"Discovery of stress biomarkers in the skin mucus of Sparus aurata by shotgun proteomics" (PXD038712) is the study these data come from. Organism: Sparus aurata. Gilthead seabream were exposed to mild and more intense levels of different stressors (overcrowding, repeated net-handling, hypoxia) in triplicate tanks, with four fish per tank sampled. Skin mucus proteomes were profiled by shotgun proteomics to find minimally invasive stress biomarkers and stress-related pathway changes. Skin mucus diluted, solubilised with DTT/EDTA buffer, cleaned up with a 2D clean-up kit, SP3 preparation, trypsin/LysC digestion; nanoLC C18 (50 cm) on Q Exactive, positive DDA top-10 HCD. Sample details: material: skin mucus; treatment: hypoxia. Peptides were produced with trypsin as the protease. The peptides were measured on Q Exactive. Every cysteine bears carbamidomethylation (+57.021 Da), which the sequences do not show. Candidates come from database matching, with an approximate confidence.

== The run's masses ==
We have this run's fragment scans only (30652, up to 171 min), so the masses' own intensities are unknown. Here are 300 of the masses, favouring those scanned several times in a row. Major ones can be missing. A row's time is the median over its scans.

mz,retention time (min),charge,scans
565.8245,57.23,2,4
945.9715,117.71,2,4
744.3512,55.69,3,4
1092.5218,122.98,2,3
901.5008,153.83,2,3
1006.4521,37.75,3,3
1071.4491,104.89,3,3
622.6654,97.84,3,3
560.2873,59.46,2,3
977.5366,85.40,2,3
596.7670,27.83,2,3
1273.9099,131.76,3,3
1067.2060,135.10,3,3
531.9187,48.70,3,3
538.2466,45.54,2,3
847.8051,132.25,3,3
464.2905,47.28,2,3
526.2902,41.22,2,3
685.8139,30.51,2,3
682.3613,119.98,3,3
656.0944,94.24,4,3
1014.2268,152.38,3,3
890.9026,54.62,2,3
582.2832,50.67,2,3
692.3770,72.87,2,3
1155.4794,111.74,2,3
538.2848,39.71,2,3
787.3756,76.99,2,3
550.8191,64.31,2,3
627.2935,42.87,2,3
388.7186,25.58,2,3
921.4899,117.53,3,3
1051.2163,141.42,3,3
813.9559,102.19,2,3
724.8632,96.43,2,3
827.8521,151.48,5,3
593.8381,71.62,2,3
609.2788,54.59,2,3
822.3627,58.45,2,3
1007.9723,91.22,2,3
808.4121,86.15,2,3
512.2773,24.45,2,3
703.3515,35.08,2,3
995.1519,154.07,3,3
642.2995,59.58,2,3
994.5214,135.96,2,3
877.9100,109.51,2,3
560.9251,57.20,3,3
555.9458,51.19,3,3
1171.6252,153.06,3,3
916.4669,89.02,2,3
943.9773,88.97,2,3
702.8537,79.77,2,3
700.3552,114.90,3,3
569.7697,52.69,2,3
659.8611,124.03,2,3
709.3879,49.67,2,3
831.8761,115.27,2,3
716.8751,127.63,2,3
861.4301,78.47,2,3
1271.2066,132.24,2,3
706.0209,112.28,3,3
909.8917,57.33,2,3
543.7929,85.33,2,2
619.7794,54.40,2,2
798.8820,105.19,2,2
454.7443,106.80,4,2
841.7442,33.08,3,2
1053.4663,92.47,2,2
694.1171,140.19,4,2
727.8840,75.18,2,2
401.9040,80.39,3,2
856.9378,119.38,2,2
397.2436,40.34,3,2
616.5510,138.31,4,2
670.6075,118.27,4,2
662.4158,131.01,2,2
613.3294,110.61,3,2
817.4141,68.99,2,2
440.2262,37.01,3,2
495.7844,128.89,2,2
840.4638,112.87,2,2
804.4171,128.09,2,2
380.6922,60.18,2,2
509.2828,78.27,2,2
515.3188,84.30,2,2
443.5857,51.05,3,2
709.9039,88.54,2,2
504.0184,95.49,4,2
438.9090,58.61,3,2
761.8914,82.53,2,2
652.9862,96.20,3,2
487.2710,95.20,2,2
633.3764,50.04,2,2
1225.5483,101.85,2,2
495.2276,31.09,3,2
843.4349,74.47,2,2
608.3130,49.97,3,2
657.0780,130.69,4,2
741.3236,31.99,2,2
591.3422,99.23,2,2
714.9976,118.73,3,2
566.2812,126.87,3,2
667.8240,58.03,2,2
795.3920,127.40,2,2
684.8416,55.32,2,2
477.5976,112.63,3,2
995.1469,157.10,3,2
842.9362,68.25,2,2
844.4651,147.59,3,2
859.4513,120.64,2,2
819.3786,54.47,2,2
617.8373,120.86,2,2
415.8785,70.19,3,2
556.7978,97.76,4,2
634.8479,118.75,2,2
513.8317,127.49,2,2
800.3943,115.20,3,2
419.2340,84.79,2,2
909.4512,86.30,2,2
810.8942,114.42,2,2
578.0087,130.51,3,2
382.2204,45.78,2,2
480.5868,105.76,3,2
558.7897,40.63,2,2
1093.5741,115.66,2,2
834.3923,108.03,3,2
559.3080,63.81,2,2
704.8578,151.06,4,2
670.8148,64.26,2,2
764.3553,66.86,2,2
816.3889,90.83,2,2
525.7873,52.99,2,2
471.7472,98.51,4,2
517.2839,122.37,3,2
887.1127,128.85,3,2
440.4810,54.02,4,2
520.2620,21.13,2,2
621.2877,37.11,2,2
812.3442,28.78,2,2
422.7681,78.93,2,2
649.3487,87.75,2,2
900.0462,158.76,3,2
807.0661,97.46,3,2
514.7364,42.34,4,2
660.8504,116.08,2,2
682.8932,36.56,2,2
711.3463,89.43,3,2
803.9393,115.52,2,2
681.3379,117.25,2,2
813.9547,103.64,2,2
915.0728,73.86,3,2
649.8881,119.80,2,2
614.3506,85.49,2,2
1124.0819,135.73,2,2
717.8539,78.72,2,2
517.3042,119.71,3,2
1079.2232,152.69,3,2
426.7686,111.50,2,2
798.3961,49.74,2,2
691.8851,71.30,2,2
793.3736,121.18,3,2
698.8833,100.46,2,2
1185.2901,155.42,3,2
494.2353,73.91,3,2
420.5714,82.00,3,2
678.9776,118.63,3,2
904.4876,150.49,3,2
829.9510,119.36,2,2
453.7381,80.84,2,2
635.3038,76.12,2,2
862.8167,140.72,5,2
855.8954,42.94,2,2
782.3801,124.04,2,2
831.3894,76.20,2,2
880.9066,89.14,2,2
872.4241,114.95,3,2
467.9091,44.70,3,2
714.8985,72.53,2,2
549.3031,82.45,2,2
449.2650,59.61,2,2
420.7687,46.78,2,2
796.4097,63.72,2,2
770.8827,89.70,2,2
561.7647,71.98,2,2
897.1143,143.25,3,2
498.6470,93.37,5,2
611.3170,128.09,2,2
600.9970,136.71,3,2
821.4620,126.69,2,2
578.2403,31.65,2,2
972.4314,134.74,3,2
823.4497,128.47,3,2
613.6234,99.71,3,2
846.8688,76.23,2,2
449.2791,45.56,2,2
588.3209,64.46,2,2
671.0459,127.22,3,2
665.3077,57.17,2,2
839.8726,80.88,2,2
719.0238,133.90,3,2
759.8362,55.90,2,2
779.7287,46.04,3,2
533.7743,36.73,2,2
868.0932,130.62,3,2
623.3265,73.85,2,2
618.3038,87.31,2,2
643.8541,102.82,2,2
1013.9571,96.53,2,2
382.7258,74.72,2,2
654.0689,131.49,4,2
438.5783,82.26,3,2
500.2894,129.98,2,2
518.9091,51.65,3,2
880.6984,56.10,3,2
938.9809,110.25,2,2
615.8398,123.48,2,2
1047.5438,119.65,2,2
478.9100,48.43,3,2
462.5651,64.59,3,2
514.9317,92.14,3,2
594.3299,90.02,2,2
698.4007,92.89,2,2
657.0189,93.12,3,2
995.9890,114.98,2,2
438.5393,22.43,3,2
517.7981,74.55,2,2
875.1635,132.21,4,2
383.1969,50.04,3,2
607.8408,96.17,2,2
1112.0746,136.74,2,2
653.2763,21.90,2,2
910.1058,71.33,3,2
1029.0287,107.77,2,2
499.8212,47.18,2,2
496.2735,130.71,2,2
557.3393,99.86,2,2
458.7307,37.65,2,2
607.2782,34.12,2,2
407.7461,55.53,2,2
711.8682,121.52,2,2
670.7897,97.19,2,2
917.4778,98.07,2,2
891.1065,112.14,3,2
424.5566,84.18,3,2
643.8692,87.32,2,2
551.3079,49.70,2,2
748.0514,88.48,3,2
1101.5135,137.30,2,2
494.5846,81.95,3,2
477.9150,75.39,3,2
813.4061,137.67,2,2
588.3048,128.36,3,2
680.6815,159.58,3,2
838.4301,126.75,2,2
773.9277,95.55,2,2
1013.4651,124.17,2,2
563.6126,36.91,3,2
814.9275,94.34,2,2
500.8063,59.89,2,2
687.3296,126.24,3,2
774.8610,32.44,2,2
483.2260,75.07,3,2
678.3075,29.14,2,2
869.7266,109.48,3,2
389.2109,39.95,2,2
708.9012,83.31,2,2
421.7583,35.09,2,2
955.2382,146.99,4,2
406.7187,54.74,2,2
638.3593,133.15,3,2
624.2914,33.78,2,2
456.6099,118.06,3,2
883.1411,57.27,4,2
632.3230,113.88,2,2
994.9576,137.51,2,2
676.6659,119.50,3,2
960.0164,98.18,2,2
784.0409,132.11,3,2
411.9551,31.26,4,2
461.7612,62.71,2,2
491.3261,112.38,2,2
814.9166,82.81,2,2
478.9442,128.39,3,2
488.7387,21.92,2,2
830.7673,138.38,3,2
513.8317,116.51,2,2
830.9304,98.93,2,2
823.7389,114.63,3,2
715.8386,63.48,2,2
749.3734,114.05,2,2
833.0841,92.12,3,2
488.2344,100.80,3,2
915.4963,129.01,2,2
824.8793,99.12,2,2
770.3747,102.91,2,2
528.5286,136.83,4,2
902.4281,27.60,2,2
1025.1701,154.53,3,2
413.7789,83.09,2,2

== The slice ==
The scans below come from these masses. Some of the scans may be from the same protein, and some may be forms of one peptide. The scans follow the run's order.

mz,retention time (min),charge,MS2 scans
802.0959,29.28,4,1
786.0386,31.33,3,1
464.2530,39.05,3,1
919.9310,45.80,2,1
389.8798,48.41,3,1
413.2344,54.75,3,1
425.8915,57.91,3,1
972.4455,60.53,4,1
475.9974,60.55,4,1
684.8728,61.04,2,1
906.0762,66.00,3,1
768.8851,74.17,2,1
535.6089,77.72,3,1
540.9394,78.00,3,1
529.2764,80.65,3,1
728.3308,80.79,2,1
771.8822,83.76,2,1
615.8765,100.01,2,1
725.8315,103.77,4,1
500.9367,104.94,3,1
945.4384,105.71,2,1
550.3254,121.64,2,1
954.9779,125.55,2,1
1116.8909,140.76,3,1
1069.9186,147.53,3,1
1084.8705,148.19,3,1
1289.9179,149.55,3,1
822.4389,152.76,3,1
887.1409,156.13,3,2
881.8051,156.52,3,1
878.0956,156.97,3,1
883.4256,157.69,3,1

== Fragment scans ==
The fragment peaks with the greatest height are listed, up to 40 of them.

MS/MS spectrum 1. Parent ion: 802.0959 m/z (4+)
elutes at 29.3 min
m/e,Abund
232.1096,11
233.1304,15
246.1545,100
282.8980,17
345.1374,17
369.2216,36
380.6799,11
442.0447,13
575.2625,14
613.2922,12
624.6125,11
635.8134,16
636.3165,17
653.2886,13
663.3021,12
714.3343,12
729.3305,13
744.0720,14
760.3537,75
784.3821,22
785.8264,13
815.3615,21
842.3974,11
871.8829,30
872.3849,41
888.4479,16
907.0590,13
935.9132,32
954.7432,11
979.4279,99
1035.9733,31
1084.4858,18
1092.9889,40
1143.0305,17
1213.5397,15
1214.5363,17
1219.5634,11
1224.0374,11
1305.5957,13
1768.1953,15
Peptide: TDQGSDGTCVNISGAGGHDASNSEKPQSSDAR [90%]
Interpreted peaks: {"246.15": "y2+", "345.14": "b3+", "380.68": "y7++", "653.29": "y20+++", "663.30": "y6+", "760.35": "y7+", "815.36": "y24+++", "871.88": "y17++", "872.38": "y17++ isotope", "888.45": "y8+", "935.91": "y19++", "979.43": "y20++", "1035.97": "y21++", "1084.49": "y22-NH3++", "1092.99": "y22++", "1213.54": "y24-H2O++", "1305.60": "y12+"}
Probable co-eluting peptide: M[Oxidation]LQENQQTDEPPR (2+), giving y3+ 369.22, y5+ 613.29, y6+ 714.33, y7+ 842.40

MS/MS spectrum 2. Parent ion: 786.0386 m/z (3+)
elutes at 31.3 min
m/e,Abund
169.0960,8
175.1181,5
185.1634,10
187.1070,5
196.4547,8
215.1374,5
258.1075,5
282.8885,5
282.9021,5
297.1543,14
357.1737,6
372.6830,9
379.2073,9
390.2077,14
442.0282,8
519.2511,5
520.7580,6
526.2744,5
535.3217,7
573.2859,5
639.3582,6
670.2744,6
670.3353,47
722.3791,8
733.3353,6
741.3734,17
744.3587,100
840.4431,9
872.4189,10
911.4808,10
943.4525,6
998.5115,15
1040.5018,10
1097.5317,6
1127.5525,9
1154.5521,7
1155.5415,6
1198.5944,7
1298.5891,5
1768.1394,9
Peptide: LTSGRGDGGEQGSGGPAQPQEGASR [90%]
Interpreted peaks: {"169.10": "PA internal", "175.12": "y1+", "215.14": "b2+", "258.11": "EQ internal", "297.15": "PAQ internal", "372.68": "b8++", "390.21": "y4+", "519.25": "y5+", "520.76": "y10++", "744.36": "b8+", "872.42": "y8+", "943.45": "y9+", "1040.50": "y10+", "1097.53": "y11+", "1154.55": "y12+", "1298.59": "y14+"}
Probable co-eluting peptide: VSSTAESAVAPPAEEK (2+), giving b2+ 187.11, y5+ 573.29, y6+ 670.34, b8+ 733.34, y7+ 741.37, y8+ 840.44, y9+ 911.48, y10+ 998.51, y11+ 1127.55, y12+ 1198.59

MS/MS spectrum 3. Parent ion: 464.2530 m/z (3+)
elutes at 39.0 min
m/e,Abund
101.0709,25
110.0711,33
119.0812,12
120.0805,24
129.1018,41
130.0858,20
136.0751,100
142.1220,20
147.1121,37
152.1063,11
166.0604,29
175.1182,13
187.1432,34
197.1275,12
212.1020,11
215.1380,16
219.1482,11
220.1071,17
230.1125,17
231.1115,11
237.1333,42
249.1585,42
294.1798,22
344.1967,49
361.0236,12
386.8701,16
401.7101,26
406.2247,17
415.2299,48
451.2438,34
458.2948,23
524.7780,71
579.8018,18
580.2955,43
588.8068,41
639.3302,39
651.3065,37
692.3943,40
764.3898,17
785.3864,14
Peptide: LTQFVDTTGRPR [99%]
Interpreted peaks: {"101.07": "imm. Q", "120.08": "imm. F", "175.12": "y1+", "187.14": "a2+", "197.13": "b2-H2O+", "215.14": "b2+", "344.20": "y6++", "401.71": "y7++", "451.24": "y8++", "524.78": "y9++", "579.80": "y10-H2O++", "580.30": "y10-NH3++", "588.81": "y10++", "639.33": "y11++", "785.39": "y7-NH3+"}

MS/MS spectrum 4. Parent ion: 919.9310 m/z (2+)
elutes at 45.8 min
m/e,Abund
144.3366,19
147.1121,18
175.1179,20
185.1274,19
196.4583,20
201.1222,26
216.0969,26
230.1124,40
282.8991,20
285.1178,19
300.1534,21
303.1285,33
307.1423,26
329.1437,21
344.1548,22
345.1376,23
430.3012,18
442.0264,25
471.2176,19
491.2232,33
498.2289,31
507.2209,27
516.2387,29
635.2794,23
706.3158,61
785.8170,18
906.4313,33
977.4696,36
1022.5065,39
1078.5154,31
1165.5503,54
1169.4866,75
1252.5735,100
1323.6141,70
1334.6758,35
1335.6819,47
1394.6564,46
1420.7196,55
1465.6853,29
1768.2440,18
Peptide: TNSAAAASSTASLAQEACK [99%]
Interpreted peaks: {"147.11": "y1+", "185.13": "LA internal", "201.12": "SL internal", "216.10": "b2+", "230.11": "SAA internal", "285.12": "b3-H2O+", "303.13": "b3+", "307.14": "y2+", "329.14": "AQE internal", "344.15": "NSAA internal", "498.23": "b6-H2O+", "507.22": "y4+", "516.24": "b6+", "635.28": "y5+", "706.32": "y6+", "906.43": "y8+", "977.47": "y9+", "1078.52": "y10+", "1165.55": "y11+", "1252.57": "y12+", "1323.61": "y13+", "1394.66": "y14+", "1465.69": "y15+"}

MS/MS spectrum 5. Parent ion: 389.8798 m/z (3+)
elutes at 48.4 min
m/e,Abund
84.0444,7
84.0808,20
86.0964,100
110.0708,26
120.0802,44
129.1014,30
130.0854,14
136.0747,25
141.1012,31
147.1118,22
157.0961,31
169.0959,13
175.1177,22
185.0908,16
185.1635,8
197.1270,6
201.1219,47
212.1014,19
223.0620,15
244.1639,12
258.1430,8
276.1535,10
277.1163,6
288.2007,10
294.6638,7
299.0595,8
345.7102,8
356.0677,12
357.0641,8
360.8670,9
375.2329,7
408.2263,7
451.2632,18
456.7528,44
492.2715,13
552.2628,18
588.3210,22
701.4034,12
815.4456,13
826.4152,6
Peptide: SPAPNLHYLR [99%]
Interpreted peaks: {"86.10": "imm. L/I", "110.07": "imm. H", "136.07": "imm. Y", "141.10": "PA-CO internal", "157.10": "a2+", "169.10": "PA internal", "175.12": "y1+", "185.09": "b2+", "212.10": "PN internal", "288.20": "y2+", "294.66": "y4++", "360.87": "y9+++", "408.23": "y6++", "451.26": "y3+", "456.75": "y7++", "492.27": "y8++", "588.32": "y4+", "701.40": "y5+", "815.45": "y6+"}

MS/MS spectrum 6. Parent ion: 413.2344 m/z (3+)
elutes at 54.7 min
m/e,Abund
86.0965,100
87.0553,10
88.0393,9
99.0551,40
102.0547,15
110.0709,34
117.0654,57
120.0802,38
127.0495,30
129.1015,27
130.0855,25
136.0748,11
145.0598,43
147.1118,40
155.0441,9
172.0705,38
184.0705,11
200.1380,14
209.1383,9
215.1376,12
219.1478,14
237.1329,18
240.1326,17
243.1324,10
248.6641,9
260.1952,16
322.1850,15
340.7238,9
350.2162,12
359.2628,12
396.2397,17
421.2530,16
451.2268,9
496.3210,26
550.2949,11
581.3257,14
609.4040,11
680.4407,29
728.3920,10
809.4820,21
Peptide: GSGNLEAIHVIK [99%]
Interpreted peaks: {"86.10": "imm. L/I", "87.06": "imm. N", "102.05": "imm. E", "110.07": "imm. H", "117.07": "a2+", "127.05": "b2-H2O+", "129.10": "y1-H2O+", "130.09": "y1-NH3+", "145.06": "b2+", "147.11": "y1+", "172.07": "GN internal", "184.07": "b3-H2O+", "209.14": "HV-CO internal", "215.14": "LE-CO internal", "237.13": "HV internal", "243.13": "LE internal", "248.66": "y4++", "260.20": "y2+", "322.19": "AIH internal", "340.72": "y6++", "350.22": "IHV internal", "359.26": "y3+", "396.24": "y7-H2O++", "421.25": "AIHV internal", "451.23": "EAIH internal", "496.32": "y4+", "609.40": "y5+", "680.44": "y6+", "809.48": "y7+"}

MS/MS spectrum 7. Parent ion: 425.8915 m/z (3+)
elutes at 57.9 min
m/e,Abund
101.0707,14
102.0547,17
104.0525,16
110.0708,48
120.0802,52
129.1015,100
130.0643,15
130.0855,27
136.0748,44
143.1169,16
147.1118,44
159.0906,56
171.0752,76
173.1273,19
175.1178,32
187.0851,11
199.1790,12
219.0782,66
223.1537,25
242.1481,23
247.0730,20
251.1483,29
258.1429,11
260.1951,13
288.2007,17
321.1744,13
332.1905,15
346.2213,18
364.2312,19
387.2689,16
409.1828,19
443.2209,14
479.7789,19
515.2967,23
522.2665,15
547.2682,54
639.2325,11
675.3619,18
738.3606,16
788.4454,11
Peptide: DMAGLLKPESSK [99%]
Interpreted peaks: {"102.05": "imm. E", "104.05": "imm. M", "129.10": "y1-H2O+", "130.09": "y1-NH3+", "147.11": "y1+", "219.08": "a2+", "242.15": "AGL internal", "247.07": "b2+", "321.17": "y3+", "479.78": "y9++", "515.30": "y10++", "547.27": "y5+", "675.36": "y6+", "788.45": "y7+"}

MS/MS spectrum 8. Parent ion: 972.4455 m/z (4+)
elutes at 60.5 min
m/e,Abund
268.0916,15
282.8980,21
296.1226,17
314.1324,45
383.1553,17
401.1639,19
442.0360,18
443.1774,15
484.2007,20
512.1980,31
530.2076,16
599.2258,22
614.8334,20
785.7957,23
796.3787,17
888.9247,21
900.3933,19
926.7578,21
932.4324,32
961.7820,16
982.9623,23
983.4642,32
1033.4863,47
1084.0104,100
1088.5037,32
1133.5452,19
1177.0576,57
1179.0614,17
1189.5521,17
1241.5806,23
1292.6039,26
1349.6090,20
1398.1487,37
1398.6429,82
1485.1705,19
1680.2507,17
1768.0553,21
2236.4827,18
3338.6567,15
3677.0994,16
Peptide: ESSPESSTLSSPDTESVTTSTVSSADKTPEEKDDEVK [90%]
Interpreted peaks: {"296.12": "SPE-H2O internal", "314.13": "SPE internal", "383.16": "b4-H2O+", "401.16": "b4+", "443.18": "PDTE internal", "512.20": "b5-H2O+", "530.21": "b5+", "599.23": "b6-H2O+", "888.92": "y16++", "900.39": "b9-H2O+", "932.43": "y26+++", "982.96": "y18++", "983.46": "y18++ isotope", "1033.49": "y19++", "1084.01": "y20++", "1088.50": "y9+", "1133.55": "y21++", "1177.06": "y22++", "1189.55": "y10+", "1241.58": "y23++", "1349.61": "b27++", "1398.15": "y26++", "1398.64": "y26++ isotope", "1485.17": "y28++"}

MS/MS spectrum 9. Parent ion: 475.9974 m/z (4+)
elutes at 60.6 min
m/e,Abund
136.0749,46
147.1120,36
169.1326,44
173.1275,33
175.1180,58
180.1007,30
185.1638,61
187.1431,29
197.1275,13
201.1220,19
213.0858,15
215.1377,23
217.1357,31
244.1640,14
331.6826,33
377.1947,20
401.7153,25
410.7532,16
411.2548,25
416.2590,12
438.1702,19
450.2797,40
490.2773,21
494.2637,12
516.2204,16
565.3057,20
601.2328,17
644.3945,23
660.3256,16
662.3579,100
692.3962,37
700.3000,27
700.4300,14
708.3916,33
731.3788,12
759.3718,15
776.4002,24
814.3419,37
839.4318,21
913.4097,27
Peptide: LVDNAHYVNVNPDFKR [90%]
Interpreted peaks: {"136.07": "imm. Y", "175.12": "y1+", "185.16": "a2+", "331.68": "y5++", "438.17": "DNAH internal", "450.28": "y3+", "565.31": "y4+", "662.36": "y5+", "759.37": "y6-NH3+", "776.40": "y6+"}

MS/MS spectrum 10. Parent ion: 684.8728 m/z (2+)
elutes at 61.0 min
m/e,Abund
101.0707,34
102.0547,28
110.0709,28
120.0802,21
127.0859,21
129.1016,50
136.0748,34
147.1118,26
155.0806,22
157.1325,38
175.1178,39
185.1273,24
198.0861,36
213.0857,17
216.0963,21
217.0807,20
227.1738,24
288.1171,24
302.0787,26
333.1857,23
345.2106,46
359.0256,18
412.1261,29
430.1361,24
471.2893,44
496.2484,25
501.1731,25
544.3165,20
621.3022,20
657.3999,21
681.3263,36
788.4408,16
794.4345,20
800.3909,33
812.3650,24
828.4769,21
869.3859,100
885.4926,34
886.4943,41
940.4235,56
Peptide: GPTEGVGVVEVPTK [90%]
Interpreted peaks: {"102.05": "imm. E", "127.09": "a2+", "129.10": "y1-H2O+", "147.11": "y1+", "155.08": "b2+", "345.21": "y3+", "828.48": "y8+"}
Probable co-eluting peptide: KGTDDEEETASPMLQIQR (3+), giving y1+ 175.12, y4+ 544.32, y5+ 657.40, y6+ 788.44, y7+ 885.49

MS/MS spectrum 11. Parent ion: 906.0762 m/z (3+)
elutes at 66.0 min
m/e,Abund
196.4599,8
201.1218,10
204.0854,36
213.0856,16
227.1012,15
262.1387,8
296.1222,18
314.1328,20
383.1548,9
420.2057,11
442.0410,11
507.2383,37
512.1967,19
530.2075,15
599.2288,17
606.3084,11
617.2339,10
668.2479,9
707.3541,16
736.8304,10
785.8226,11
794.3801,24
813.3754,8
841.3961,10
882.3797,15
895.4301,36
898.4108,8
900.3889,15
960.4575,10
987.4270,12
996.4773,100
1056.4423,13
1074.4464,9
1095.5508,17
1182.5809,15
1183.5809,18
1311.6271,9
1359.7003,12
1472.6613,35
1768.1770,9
Peptide: ESSPESSTLSSPDTESVTTSTVSSADK [98%]
Interpreted peaks: {"201.12": "LS internal", "213.09": "PD internal", "227.10": "PE internal", "262.14": "y2+", "296.12": "SPE-H2O internal", "314.13": "SPE internal", "383.15": "b4-H2O+", "420.21": "y4+", "507.24": "y5+", "512.20": "b5-H2O+", "530.21": "b5+", "599.23": "b6-H2O+", "606.31": "y6+", "617.23": "b6+", "707.35": "y7+", "794.38": "y8+", "895.43": "y9+", "900.39": "precursor-NH3+++", "987.43": "b10-H2O+", "996.48": "y10+", "1074.45": "b11-H2O+", "1095.55": "y11+", "1182.58": "y12+", "1183.58": "y12+ isotope", "1311.63": "y13+"}

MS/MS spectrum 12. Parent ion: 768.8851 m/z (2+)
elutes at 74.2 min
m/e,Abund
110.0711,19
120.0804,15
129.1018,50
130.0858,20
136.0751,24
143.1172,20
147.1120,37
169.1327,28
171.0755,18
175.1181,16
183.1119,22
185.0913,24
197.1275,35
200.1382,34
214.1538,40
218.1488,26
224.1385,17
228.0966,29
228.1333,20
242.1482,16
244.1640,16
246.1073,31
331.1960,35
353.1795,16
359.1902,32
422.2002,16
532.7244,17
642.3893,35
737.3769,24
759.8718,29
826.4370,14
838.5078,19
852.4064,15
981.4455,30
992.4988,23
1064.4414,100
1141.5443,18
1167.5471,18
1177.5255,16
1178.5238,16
Peptide: QLQSVEDYQDLAK [90%]
Interpreted peaks: {"129.10": "y1-H2O+", "130.09": "y1-NH3+", "136.08": "imm. Y", "147.11": "y1+", "200.14": "y2-H2O+", "214.15": "a2+", "218.15": "y2+", "224.14": "b2-H2O+", "242.15": "b2+", "353.18": "b3-NH3+", "737.38": "y6+", "759.87": "precursor-H2O++", "852.41": "y7+", "981.45": "y8+", "1167.55": "y10+"}
Probable co-eluting peptide: STGILPSDCSQGWK (2+), giving b3+ 246.11, b4+ 359.19, y9+ 1064.44, y10+ 1177.53

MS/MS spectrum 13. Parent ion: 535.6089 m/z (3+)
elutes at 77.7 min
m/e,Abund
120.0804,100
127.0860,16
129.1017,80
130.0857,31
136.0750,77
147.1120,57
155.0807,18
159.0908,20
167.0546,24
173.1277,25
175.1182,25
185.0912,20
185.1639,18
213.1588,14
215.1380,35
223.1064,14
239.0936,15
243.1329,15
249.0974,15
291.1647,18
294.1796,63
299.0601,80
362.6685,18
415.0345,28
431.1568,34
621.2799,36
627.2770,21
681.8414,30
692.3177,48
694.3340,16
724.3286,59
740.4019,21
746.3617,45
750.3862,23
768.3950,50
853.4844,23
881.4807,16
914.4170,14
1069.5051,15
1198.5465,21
Peptide: IEGRPGASLPSMDFK [99%]
Interpreted peaks: {"120.08": "imm. F", "127.09": "PG-CO internal", "129.10": "y1-H2O+", "130.09": "y1-NH3+", "147.11": "y1+", "155.08": "PG internal", "185.09": "PS internal", "215.14": "a2+", "243.13": "b2+", "294.18": "y2+", "362.67": "y6++", "431.16": "PSMD internal", "627.28": "y5+", "681.84": "y13++", "724.33": "y6+", "740.40": "a8+", "746.36": "y14++", "750.39": "b8-H2O+", "768.40": "b8+", "853.48": "a9+", "881.48": "b9+"}

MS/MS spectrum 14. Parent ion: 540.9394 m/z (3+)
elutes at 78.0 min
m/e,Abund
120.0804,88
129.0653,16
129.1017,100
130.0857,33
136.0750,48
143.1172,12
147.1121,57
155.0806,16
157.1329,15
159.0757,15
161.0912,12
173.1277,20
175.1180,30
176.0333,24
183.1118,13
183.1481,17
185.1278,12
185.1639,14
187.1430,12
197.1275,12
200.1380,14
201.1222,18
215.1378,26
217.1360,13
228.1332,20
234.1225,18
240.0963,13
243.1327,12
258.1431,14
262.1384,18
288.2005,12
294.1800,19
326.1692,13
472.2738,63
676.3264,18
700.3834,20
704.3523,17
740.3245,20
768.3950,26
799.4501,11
Relative to scan 13, this peptide measures about 15.99 Da heavier. Recurring here: scan 13's b2+, b8+, y1+ and y2+. Moved by the same mass: scan 13's y6+ to 740.32.
Peptide: IEGRPGASLPSM[Oxidation]DFK [90%]
Interpreted peaks: {"120.08": "imm. F", "129.10": "y1-H2O+", "130.09": "y1-NH3+", "147.11": "y1+", "215.14": "a2+", "243.13": "b2+", "294.18": "y2+", "676.33": "y6-CH4SO+", "740.32": "y6+", "768.40": "b8+"}

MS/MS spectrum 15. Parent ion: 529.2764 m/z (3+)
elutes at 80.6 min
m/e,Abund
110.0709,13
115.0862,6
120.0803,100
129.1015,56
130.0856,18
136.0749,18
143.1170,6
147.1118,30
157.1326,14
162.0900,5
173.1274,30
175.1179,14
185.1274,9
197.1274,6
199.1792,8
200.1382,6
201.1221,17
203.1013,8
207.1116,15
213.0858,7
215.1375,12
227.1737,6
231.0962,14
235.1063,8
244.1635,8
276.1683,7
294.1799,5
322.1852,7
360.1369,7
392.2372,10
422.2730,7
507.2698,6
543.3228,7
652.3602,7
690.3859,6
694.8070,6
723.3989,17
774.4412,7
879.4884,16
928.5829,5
Peptide: FSTEELGVATEFKK [98%]
Interpreted peaks: {"120.08": "imm. F", "129.10": "y1-H2O+", "130.09": "y1-NH3+", "147.11": "y1+", "203.10": "TE-CO internal", "207.11": "a2+", "213.09": "TE-H2O internal", "231.10": "TE internal", "235.11": "b2+", "276.17": "FK internal", "360.14": "TEE internal", "422.27": "y3+", "652.36": "y5+", "723.40": "y6+", "879.49": "y8+"}

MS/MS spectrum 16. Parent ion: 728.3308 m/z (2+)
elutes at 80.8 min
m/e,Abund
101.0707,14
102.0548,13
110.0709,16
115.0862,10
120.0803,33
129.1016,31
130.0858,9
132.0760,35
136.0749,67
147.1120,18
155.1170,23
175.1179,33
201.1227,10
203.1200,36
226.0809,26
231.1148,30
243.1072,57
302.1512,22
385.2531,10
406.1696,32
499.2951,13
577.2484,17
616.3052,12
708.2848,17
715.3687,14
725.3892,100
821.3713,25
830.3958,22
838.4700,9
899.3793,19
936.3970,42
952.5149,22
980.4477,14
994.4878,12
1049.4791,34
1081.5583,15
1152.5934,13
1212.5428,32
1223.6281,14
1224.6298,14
Peptide: unassigned
Seems to contain ions of: VMAAENIPENPLR (2+), giving y1+ 175.12, b2+ 231.11, b3+ 302.15, y3+ 385.25, y4+ 499.30, y6+ 725.39, y8+ 952.51, y9+ 1081.56, y10+ 1152.59

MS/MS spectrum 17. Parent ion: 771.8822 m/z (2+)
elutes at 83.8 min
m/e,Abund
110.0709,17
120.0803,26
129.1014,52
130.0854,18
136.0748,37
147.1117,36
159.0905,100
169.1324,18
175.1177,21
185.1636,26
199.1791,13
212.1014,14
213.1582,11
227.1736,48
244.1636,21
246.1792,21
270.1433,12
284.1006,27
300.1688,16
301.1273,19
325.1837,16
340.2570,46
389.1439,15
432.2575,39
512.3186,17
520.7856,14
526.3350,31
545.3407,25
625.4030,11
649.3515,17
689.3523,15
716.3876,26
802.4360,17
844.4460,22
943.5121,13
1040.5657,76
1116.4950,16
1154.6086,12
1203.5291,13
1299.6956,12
Peptide: SDWNPVQAEQQLK [99%]
Interpreted peaks: {"129.10": "y1-H2O+", "130.09": "y1-NH3+", "147.11": "y1+", "159.09": "imm. W", "325.18": "PVQ internal", "389.14": "b3+", "520.79": "y9++", "716.39": "y6+", "844.45": "y7+", "943.51": "y8+", "1040.57": "y9+", "1154.61": "y10+"}

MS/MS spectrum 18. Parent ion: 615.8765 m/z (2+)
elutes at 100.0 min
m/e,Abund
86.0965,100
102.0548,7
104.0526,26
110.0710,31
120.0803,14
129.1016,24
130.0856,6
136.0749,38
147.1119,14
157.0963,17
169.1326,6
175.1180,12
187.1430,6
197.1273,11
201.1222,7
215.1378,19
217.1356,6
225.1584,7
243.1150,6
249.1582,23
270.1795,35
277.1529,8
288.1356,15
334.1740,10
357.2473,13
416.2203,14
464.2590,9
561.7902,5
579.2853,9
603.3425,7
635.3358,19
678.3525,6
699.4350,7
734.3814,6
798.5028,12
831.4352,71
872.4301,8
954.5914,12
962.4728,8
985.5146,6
Peptide: LYGVVLTQPLK [99%]
Interpreted peaks: {"86.10": "imm. L/I", "129.10": "y1-H2O+", "130.09": "y1-NH3+", "136.07": "imm. Y", "147.11": "y1+", "249.16": "a2+", "277.15": "b2+", "334.17": "b3+", "357.25": "y3+", "699.44": "y6+", "798.50": "y7+", "954.59": "y9+"}
Probable co-eluting peptide: GVLMPMVETVR (2+), giving b2+ 157.10, y1+ 175.12, b3+ 270.18, y5+ 603.34, y6+ 734.38, y7+ 831.44, y8+ 962.47

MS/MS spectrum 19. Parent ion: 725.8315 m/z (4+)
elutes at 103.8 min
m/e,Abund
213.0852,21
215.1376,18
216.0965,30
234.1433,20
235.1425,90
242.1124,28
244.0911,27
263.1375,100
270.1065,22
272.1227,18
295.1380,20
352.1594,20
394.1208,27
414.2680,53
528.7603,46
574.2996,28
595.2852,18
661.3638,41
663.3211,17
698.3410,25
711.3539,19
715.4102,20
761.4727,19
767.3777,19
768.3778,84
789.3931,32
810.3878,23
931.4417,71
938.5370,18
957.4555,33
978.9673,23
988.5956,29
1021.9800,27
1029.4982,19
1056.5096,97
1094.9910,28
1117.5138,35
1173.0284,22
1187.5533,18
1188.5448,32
Peptide: no peptide assigned

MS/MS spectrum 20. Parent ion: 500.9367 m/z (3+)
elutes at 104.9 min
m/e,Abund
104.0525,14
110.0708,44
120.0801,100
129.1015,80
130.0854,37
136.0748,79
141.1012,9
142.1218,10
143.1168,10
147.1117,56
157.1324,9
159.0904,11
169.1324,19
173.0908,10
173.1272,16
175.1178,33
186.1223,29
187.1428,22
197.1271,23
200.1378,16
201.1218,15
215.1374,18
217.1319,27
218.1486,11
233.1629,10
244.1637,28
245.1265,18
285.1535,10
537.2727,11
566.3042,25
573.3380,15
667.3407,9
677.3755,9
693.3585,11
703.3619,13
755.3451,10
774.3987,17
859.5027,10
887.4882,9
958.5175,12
Peptide: LTAEQALAHPFFR [99%]
Interpreted peaks: {"110.07": "imm. H", "120.08": "imm. F", "175.12": "y1+", "187.14": "a2+", "197.13": "b2-H2O+", "215.14": "b2+", "566.30": "y4+", "703.36": "y5+", "774.40": "y6+", "887.49": "y7+", "958.52": "y8+"}

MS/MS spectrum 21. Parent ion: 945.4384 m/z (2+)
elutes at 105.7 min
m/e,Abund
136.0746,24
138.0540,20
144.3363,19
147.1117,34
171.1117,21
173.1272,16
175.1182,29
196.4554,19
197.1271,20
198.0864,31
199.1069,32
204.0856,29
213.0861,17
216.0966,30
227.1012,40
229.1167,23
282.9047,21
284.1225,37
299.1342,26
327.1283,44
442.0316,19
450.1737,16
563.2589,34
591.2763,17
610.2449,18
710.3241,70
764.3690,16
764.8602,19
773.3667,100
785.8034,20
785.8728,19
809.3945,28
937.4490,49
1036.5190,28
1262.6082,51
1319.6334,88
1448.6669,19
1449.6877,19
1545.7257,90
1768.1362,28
Peptide: GGTEPEGPEVQVFLCDR [99%]
Interpreted peaks: {"175.12": "y1+", "198.09": "b3-H2O+", "199.11": "EP-CO internal", "216.10": "b3+", "227.10": "EP internal", "229.12": "EV internal", "284.12": "PEG internal", "327.13": "b4-H2O+", "450.17": "y3+", "563.26": "y4+", "610.24": "b7-H2O+", "710.32": "y5+", "764.37": "y13-H2O++", "764.86": "y13-NH3++", "773.37": "y13++", "809.39": "y6+", "937.45": "y7+", "1036.52": "y8+", "1262.61": "y10+", "1319.63": "y11+", "1448.67": "y12+", "1545.73": "y13+"}

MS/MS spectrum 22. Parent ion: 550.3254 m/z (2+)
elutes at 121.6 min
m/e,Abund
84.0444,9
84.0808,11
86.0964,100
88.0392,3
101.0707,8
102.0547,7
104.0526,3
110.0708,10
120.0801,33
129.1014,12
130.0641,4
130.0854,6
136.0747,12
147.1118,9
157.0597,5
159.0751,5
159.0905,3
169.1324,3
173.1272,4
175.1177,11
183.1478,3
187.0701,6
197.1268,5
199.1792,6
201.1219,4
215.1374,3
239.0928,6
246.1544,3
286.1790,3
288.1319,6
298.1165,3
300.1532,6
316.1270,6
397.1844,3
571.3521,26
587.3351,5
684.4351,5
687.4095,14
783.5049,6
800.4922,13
Peptide: DAIISQLLAR [80%]
Interpreted peaks: {"84.04": "imm. Q-NH3", "86.10": "imm. L/I", "88.04": "a1+", "101.07": "imm. Q", "159.08": "a2+", "173.13": "IS-CO internal", "175.12": "y1+", "187.07": "b2+", "201.12": "IS internal", "246.15": "y2+", "300.15": "b3+", "687.41": "y6+", "800.49": "y7+"}

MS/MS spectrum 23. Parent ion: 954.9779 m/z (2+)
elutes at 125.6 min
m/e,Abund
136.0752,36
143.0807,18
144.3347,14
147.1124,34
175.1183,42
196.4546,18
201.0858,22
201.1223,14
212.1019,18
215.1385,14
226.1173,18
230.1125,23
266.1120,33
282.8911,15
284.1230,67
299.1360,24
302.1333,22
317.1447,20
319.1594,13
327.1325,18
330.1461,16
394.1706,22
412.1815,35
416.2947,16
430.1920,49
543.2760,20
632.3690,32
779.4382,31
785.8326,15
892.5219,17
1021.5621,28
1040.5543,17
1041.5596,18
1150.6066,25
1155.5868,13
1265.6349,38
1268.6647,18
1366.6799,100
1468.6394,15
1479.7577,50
Peptide: [Acetyl]-ASTQLTDEELFSELKR [99%]
Interpreted peaks: {"175.12": "y1+", "201.09": "b2+", "212.10": "TQ-H2O internal", "215.14": "LT internal", "230.11": "TQ internal", "284.12": "b3-H2O+", "299.14": "STQ-H2O internal", "302.13": "b3+", "317.14": "STQ internal", "412.18": "b4-H2O+", "416.29": "y3+", "430.19": "b4+", "543.28": "b5+", "632.37": "y5+", "779.44": "y6+", "892.52": "y7+", "1021.56": "y8+", "1150.61": "y9+", "1265.63": "y10+", "1366.68": "y11+", "1479.76": "y12+"}

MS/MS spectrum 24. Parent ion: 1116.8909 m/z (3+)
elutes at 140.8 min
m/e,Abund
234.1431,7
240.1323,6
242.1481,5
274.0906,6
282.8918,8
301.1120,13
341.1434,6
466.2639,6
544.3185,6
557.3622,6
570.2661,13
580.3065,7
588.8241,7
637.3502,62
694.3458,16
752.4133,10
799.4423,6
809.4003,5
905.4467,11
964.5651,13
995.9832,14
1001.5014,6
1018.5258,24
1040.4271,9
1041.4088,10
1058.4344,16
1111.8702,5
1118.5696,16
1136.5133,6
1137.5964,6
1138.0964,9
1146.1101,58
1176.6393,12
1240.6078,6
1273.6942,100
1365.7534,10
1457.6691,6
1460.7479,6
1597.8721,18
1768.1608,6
Peptide: GQDMGPGGMNIPPSIANNPNIPPDVIHALQAGR [90%]
Interpreted peaks: {"242.15": "LQ internal", "301.11": "b3+", "466.26": "PPSIA internal", "544.32": "y5+", "570.27": "PGGMNI internal", "580.31": "y11-NH3++", "588.82": "y11++", "637.35": "y12++", "752.41": "y7+", "799.44": "y15++", "964.57": "y9+", "1040.43": "b11-H2O+", "1041.41": "b11-NH3+", "1058.43": "b11+", "1137.60": "y22-NH3++", "1138.10": "y22-NH3++ isotope", "1146.11": "y22++", "1176.64": "y11+", "1273.69": "y12+", "1597.87": "y15+"}

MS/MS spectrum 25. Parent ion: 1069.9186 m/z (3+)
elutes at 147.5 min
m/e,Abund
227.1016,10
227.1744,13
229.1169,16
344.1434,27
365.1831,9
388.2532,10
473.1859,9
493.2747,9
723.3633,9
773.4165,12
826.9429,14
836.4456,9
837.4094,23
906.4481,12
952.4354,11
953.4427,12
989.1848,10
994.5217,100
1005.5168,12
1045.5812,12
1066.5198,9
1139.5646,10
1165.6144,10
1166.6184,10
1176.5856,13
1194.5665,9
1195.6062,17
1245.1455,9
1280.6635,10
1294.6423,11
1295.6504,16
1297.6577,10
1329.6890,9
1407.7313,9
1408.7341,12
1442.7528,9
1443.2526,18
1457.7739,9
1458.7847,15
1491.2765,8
Peptide: LLPPNLAVTSDMLRPFLPEGSSLELELQK [90%]
Interpreted peaks: {"227.17": "b2+", "388.25": "y3+", "994.52": "y27+++", "1195.61": "y21++", "1245.15": "y22++", "1280.66": "y23++", "1329.69": "y12+", "1442.75": "y13+", "1491.28": "y27++"}

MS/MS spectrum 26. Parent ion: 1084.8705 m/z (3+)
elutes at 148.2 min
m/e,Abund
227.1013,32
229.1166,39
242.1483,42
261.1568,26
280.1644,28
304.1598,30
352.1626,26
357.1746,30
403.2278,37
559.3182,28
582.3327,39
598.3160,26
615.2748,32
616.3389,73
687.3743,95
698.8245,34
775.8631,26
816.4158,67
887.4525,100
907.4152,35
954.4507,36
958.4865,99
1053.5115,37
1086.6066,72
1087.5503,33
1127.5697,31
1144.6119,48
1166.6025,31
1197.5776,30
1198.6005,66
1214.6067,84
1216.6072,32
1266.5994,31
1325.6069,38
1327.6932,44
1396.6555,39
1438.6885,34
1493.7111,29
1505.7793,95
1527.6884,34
Peptide: DFPSIQAVHSQDAMVADLLQQAAEAGGVVER [90%]
Interpreted peaks: {"229.12": "DL internal", "242.15": "IQ internal", "280.16": "y5++", "304.16": "y2+", "403.23": "y3+", "559.32": "y5+", "616.34": "y6+", "687.37": "y7+", "698.82": "b13++", "816.42": "y8+", "887.45": "y9+", "954.45": "b18-H2O++", "958.49": "y10+", "1197.58": "y12-NH3+", "1214.61": "y12+", "1325.61": "b12+", "1327.69": "y13+", "1396.66": "b13+", "1527.69": "b14+"}

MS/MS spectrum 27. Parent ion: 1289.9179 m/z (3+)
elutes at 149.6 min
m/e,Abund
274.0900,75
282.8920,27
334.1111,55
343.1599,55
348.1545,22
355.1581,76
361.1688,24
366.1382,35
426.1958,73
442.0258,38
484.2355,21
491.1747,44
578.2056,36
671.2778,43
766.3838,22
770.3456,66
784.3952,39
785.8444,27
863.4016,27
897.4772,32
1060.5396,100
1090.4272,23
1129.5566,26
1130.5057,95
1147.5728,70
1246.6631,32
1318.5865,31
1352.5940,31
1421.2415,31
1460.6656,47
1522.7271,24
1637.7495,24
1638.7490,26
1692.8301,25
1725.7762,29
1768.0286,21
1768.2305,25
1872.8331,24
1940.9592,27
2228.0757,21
Peptide: EAFVLSHIYSPDYDSFTLDTYSWPQEAMNVQDV [90%]
Interpreted peaks: {"343.16": "y3-H2O+", "348.15": "b3+", "355.16": "PQE internal", "361.17": "y3+", "426.20": "PQEA internal", "491.17": "PDYD internal", "578.21": "PDYDS internal", "671.28": "PQEAMN internal", "766.38": "b7-H2O+", "784.40": "b7+", "897.48": "b8+", "1060.54": "b9+", "1129.56": "b10-H2O+", "1130.51": "y10+", "1147.57": "b10+", "1522.73": "b13+", "1637.75": "b14+", "1638.75": "b14+ isotope"}

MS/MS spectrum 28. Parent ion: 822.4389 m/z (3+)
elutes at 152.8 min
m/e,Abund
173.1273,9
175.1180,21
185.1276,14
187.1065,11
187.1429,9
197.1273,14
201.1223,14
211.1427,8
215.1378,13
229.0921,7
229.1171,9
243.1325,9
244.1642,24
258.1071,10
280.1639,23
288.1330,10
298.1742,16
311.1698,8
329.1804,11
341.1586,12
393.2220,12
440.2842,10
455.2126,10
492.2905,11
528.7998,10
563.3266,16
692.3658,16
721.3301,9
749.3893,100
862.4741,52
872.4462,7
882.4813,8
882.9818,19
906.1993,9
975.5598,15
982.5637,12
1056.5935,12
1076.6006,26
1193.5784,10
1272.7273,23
Peptide: unknown

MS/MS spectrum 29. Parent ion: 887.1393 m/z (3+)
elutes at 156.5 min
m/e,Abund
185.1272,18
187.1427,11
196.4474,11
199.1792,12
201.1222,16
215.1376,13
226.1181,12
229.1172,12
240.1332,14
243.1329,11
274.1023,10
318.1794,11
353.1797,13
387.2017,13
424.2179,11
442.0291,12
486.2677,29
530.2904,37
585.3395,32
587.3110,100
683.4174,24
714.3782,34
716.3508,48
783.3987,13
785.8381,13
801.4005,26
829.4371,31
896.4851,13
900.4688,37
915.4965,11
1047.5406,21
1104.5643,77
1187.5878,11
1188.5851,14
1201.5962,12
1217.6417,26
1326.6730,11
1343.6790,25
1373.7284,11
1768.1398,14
Peptide: PAAFVVESIGTDVGVLGFAIEGPSQAK [90%]
Interpreted peaks: {"185.13": "AI internal", "201.12": "y2-NH3+", "215.14": "IE-CO internal", "229.12": "VE internal", "240.13": "b3+", "243.13": "IE internal", "274.10": "GTD internal", "318.18": "AFV internal", "387.20": "b4+", "486.27": "b5+", "530.29": "y5+", "585.34": "b6+", "587.31": "y6+", "714.38": "b7+", "716.35": "y7+", "783.40": "b8-H2O+", "801.40": "b8+", "829.44": "y8+", "896.49": "b9-H2O+", "900.47": "y9+", "1047.54": "y10+", "1104.56": "y11+", "1187.59": "b12+", "1188.59": "b12+ isotope", "1217.64": "y12+", "1343.68": "b14+", "1373.73": "y14+"}

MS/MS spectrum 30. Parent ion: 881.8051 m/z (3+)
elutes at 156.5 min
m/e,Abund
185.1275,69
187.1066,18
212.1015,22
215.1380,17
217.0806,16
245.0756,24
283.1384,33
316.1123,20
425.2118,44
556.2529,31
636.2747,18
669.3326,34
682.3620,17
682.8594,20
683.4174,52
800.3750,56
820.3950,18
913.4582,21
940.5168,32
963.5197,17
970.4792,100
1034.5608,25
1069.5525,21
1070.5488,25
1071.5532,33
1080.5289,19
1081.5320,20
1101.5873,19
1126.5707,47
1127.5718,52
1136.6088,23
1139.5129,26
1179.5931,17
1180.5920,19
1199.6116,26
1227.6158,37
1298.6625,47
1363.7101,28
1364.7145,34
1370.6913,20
Peptide: ELQALYALQALMVQMEQPANLLR [90%]
Interpreted peaks: {"215.14": "a2+", "683.42": "y6+", "940.52": "y8+", "963.52": "y17++", "1071.55": "y9+", "1101.59": "b10+", "1199.61": "y10+"}

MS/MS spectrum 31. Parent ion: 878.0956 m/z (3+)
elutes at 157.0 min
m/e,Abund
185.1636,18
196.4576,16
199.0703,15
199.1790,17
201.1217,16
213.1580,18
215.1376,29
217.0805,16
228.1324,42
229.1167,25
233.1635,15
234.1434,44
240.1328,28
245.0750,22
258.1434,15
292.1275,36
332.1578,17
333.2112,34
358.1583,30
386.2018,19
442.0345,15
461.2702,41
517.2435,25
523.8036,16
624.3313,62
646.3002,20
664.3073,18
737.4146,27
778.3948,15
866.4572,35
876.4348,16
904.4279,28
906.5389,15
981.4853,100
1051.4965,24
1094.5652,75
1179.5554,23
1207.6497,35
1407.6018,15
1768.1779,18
Peptide: ASVQMFIDDTTSEILDELYQVSK [99%]
Interpreted peaks: {"199.07": "DT-H2O internal", "201.12": "ID-CO internal", "217.08": "DT internal", "228.13": "VQ internal", "229.12": "ID internal", "234.14": "y2+", "240.13": "b3-H2O+", "245.08": "DE internal", "258.14": "b3+", "292.13": "YQ internal", "333.21": "y3+", "358.16": "LDE internal", "386.20": "b4+", "461.27": "y4+", "517.24": "b5+", "624.33": "y5+", "646.30": "b6-H2O+", "664.31": "b6+", "737.41": "y6+", "866.46": "y7+", "981.49": "y8+", "1094.57": "y9+", "1179.56": "y20-NH3++", "1207.65": "y10+", "1407.60": "b13-H2O+"}

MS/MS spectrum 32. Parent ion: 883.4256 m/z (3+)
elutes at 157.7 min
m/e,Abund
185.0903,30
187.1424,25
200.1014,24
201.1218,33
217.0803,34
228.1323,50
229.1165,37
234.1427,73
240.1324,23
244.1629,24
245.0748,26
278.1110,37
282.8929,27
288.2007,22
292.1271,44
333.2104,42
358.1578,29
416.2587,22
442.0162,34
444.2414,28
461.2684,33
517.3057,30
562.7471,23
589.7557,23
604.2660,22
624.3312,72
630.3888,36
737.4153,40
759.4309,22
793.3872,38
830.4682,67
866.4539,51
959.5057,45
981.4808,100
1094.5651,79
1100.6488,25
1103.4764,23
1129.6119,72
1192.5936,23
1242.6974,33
Compared with scan 31, the neutral mass is about 15.99 Da heavier. Recurring here: that scan's y2+, y3+, y4+, y5+, y6+, y7+, y8+ and y9+.
Peptide: ASVQM[Oxidation]FIDDTTSEILDELYQVSK [90%]
Interpreted peaks: {"234.14": "y2+", "240.13": "b3-H2O+", "333.21": "y3+", "358.16": "LDE internal", "444.24": "y4-NH3+", "461.27": "y4+", "624.33": "y5+", "737.42": "y6+", "793.39": "b7+", "866.45": "y7+", "981.48": "y8+", "1094.57": "y9+"}

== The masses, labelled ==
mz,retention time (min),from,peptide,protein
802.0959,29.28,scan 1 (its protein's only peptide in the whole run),TDQGSDGTCVNISGAGGHDASNSEKPQSSDAR,tspy (rests on one peptide)
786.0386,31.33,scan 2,LTSGRGDGGEQGSGGPAQPQEGASR,tnk1
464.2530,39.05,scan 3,LTQFVDTTGRPR,a variant or close relative of camk2g2
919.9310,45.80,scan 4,TNSAAAASSTASLAQEACK,a variant or close relative of camk2g2
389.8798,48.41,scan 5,SPAPNLHYLR,Zgc:152891 (A0A671V080)
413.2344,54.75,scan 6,GSGNLEAIHVIK,CCT2
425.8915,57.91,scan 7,DMAGLLKPESSK,Pyruvate carboxylase (A0A671YZ76)
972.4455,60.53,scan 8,ESSPESSTLSSPDTESVTTSTVSSADKTPEEKDDEVK,ppp1r12c
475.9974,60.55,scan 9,LVDNAHYVNVNPDFKR,DHX58
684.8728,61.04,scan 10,GPTEGVGVVEVPTK,CTCF
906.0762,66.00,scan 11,ESSPESSTLSSPDTESVTTSTVSSADK,ppp1r12c
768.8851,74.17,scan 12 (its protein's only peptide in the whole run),QLQSVEDYQDLAK,H6PD (rests on one peptide)
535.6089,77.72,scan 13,IEGRPGASLPSMDFK,Pyruvate carboxylase (A0A671YZ76)
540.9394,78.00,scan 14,IEGRPGASLPSM[Oxidation]DFK,Pyruvate carboxylase (A0A671YZ76)
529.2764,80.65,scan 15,FSTEELGVATEFKK,TNFAIP8L2
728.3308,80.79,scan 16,not assigned,-
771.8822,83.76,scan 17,SDWNPVQAEQQLK,tnk1
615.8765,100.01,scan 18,LYGVVLTQPLK,tnk1
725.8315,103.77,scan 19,not assigned,-
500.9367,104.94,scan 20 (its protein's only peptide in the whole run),LTAEQALAHPFFR,PHKG2 (rests on one peptide)
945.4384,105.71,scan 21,GGTEPEGPEVQVFLCDR,Zgc:152891 (A0A671V080)
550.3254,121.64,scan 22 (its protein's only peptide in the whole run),DAIISQLLAR (uncertain),"Sterile alpha motif domain-containing protein 9-like (A0A671XS66), if the peptide is right (rests on one peptide)"
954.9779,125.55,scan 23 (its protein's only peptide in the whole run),[Acetyl]-ASTQLTDEELFSELKR,LEMD3 (rests on one peptide)
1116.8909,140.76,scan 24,GQDMGPGGMNIPPSIANNPNIPPDVIHALQAGR,MYEF2
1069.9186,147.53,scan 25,LLPPNLAVTSDMLRPFLPEGSSLELELQK,Zgc:152891 (A0A671V080)
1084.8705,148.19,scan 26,DFPSIQAVHSQDAMVADLLQQAAEAGGVVER,CTCF
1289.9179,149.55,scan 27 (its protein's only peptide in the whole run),EAFVLSHIYSPDYDSFTLDTYSWPQEAMNVQDV,ME3 (rests on one peptide)
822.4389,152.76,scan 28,not assigned,-
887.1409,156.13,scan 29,PAAFVVESIGTDVGVLGFAIEGPSQAK,FLNB
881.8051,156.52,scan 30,ELQALYALQALMVQMEQPANLLR,EIF4G1
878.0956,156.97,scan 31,ASVQMFIDDTTSEILDELYQVSK,TNFAIP8L2
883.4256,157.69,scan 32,ASVQM[Oxidation]FIDDTTSEILDELYQVSK,TNFAIP8L2

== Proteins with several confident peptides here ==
- Scans 2, 17 and 18: 3 peptides of Tyrosine kinase, non-receptor, 1 (tnk1, A0A671W6Y3). These scans cover residues 77-101, 178-188 and 692-704 of its 759 residues.
- Scans 3 and 4: 2 peptides of calcium/calmodulin-dependent protein kinase (camk2g2, A0A671XRV2) or of its close relatives.
- Scans 5, 21 and 25: 3 peptides of Zgc:152891 (zgc:152891, A0A671V080). These scans cover residues 106-122, 195-204 and 264-292 of its 681 residues.
- Scans 7, 13 and 14: 2 peptides of Pyruvate carboxylase (PC, A0A671YZ76). These scans cover residues 749-760 and 981-995 of its 1186 residues.
- Scans 8 and 11: 2 peptides of Protein phosphatase 1 regulatory subunit (ppp1r12c, A0A671TMA3). These scans cover residues 394-430 of its 702 residues.
- Scans 10 and 26: 2 peptides of Transcriptional repressor CTCF (CTCF, A0A671XMZ4). These scans cover residues 48-92 of its 891 residues.
- Scans 15, 31 and 32: 2 peptides of Tumor necrosis factor, alpha-induced protein 8-like 2b (TNFAIP8L2, A0A671VGQ1). These scans cover residues 70-92 and 124-137 of its 231 residues.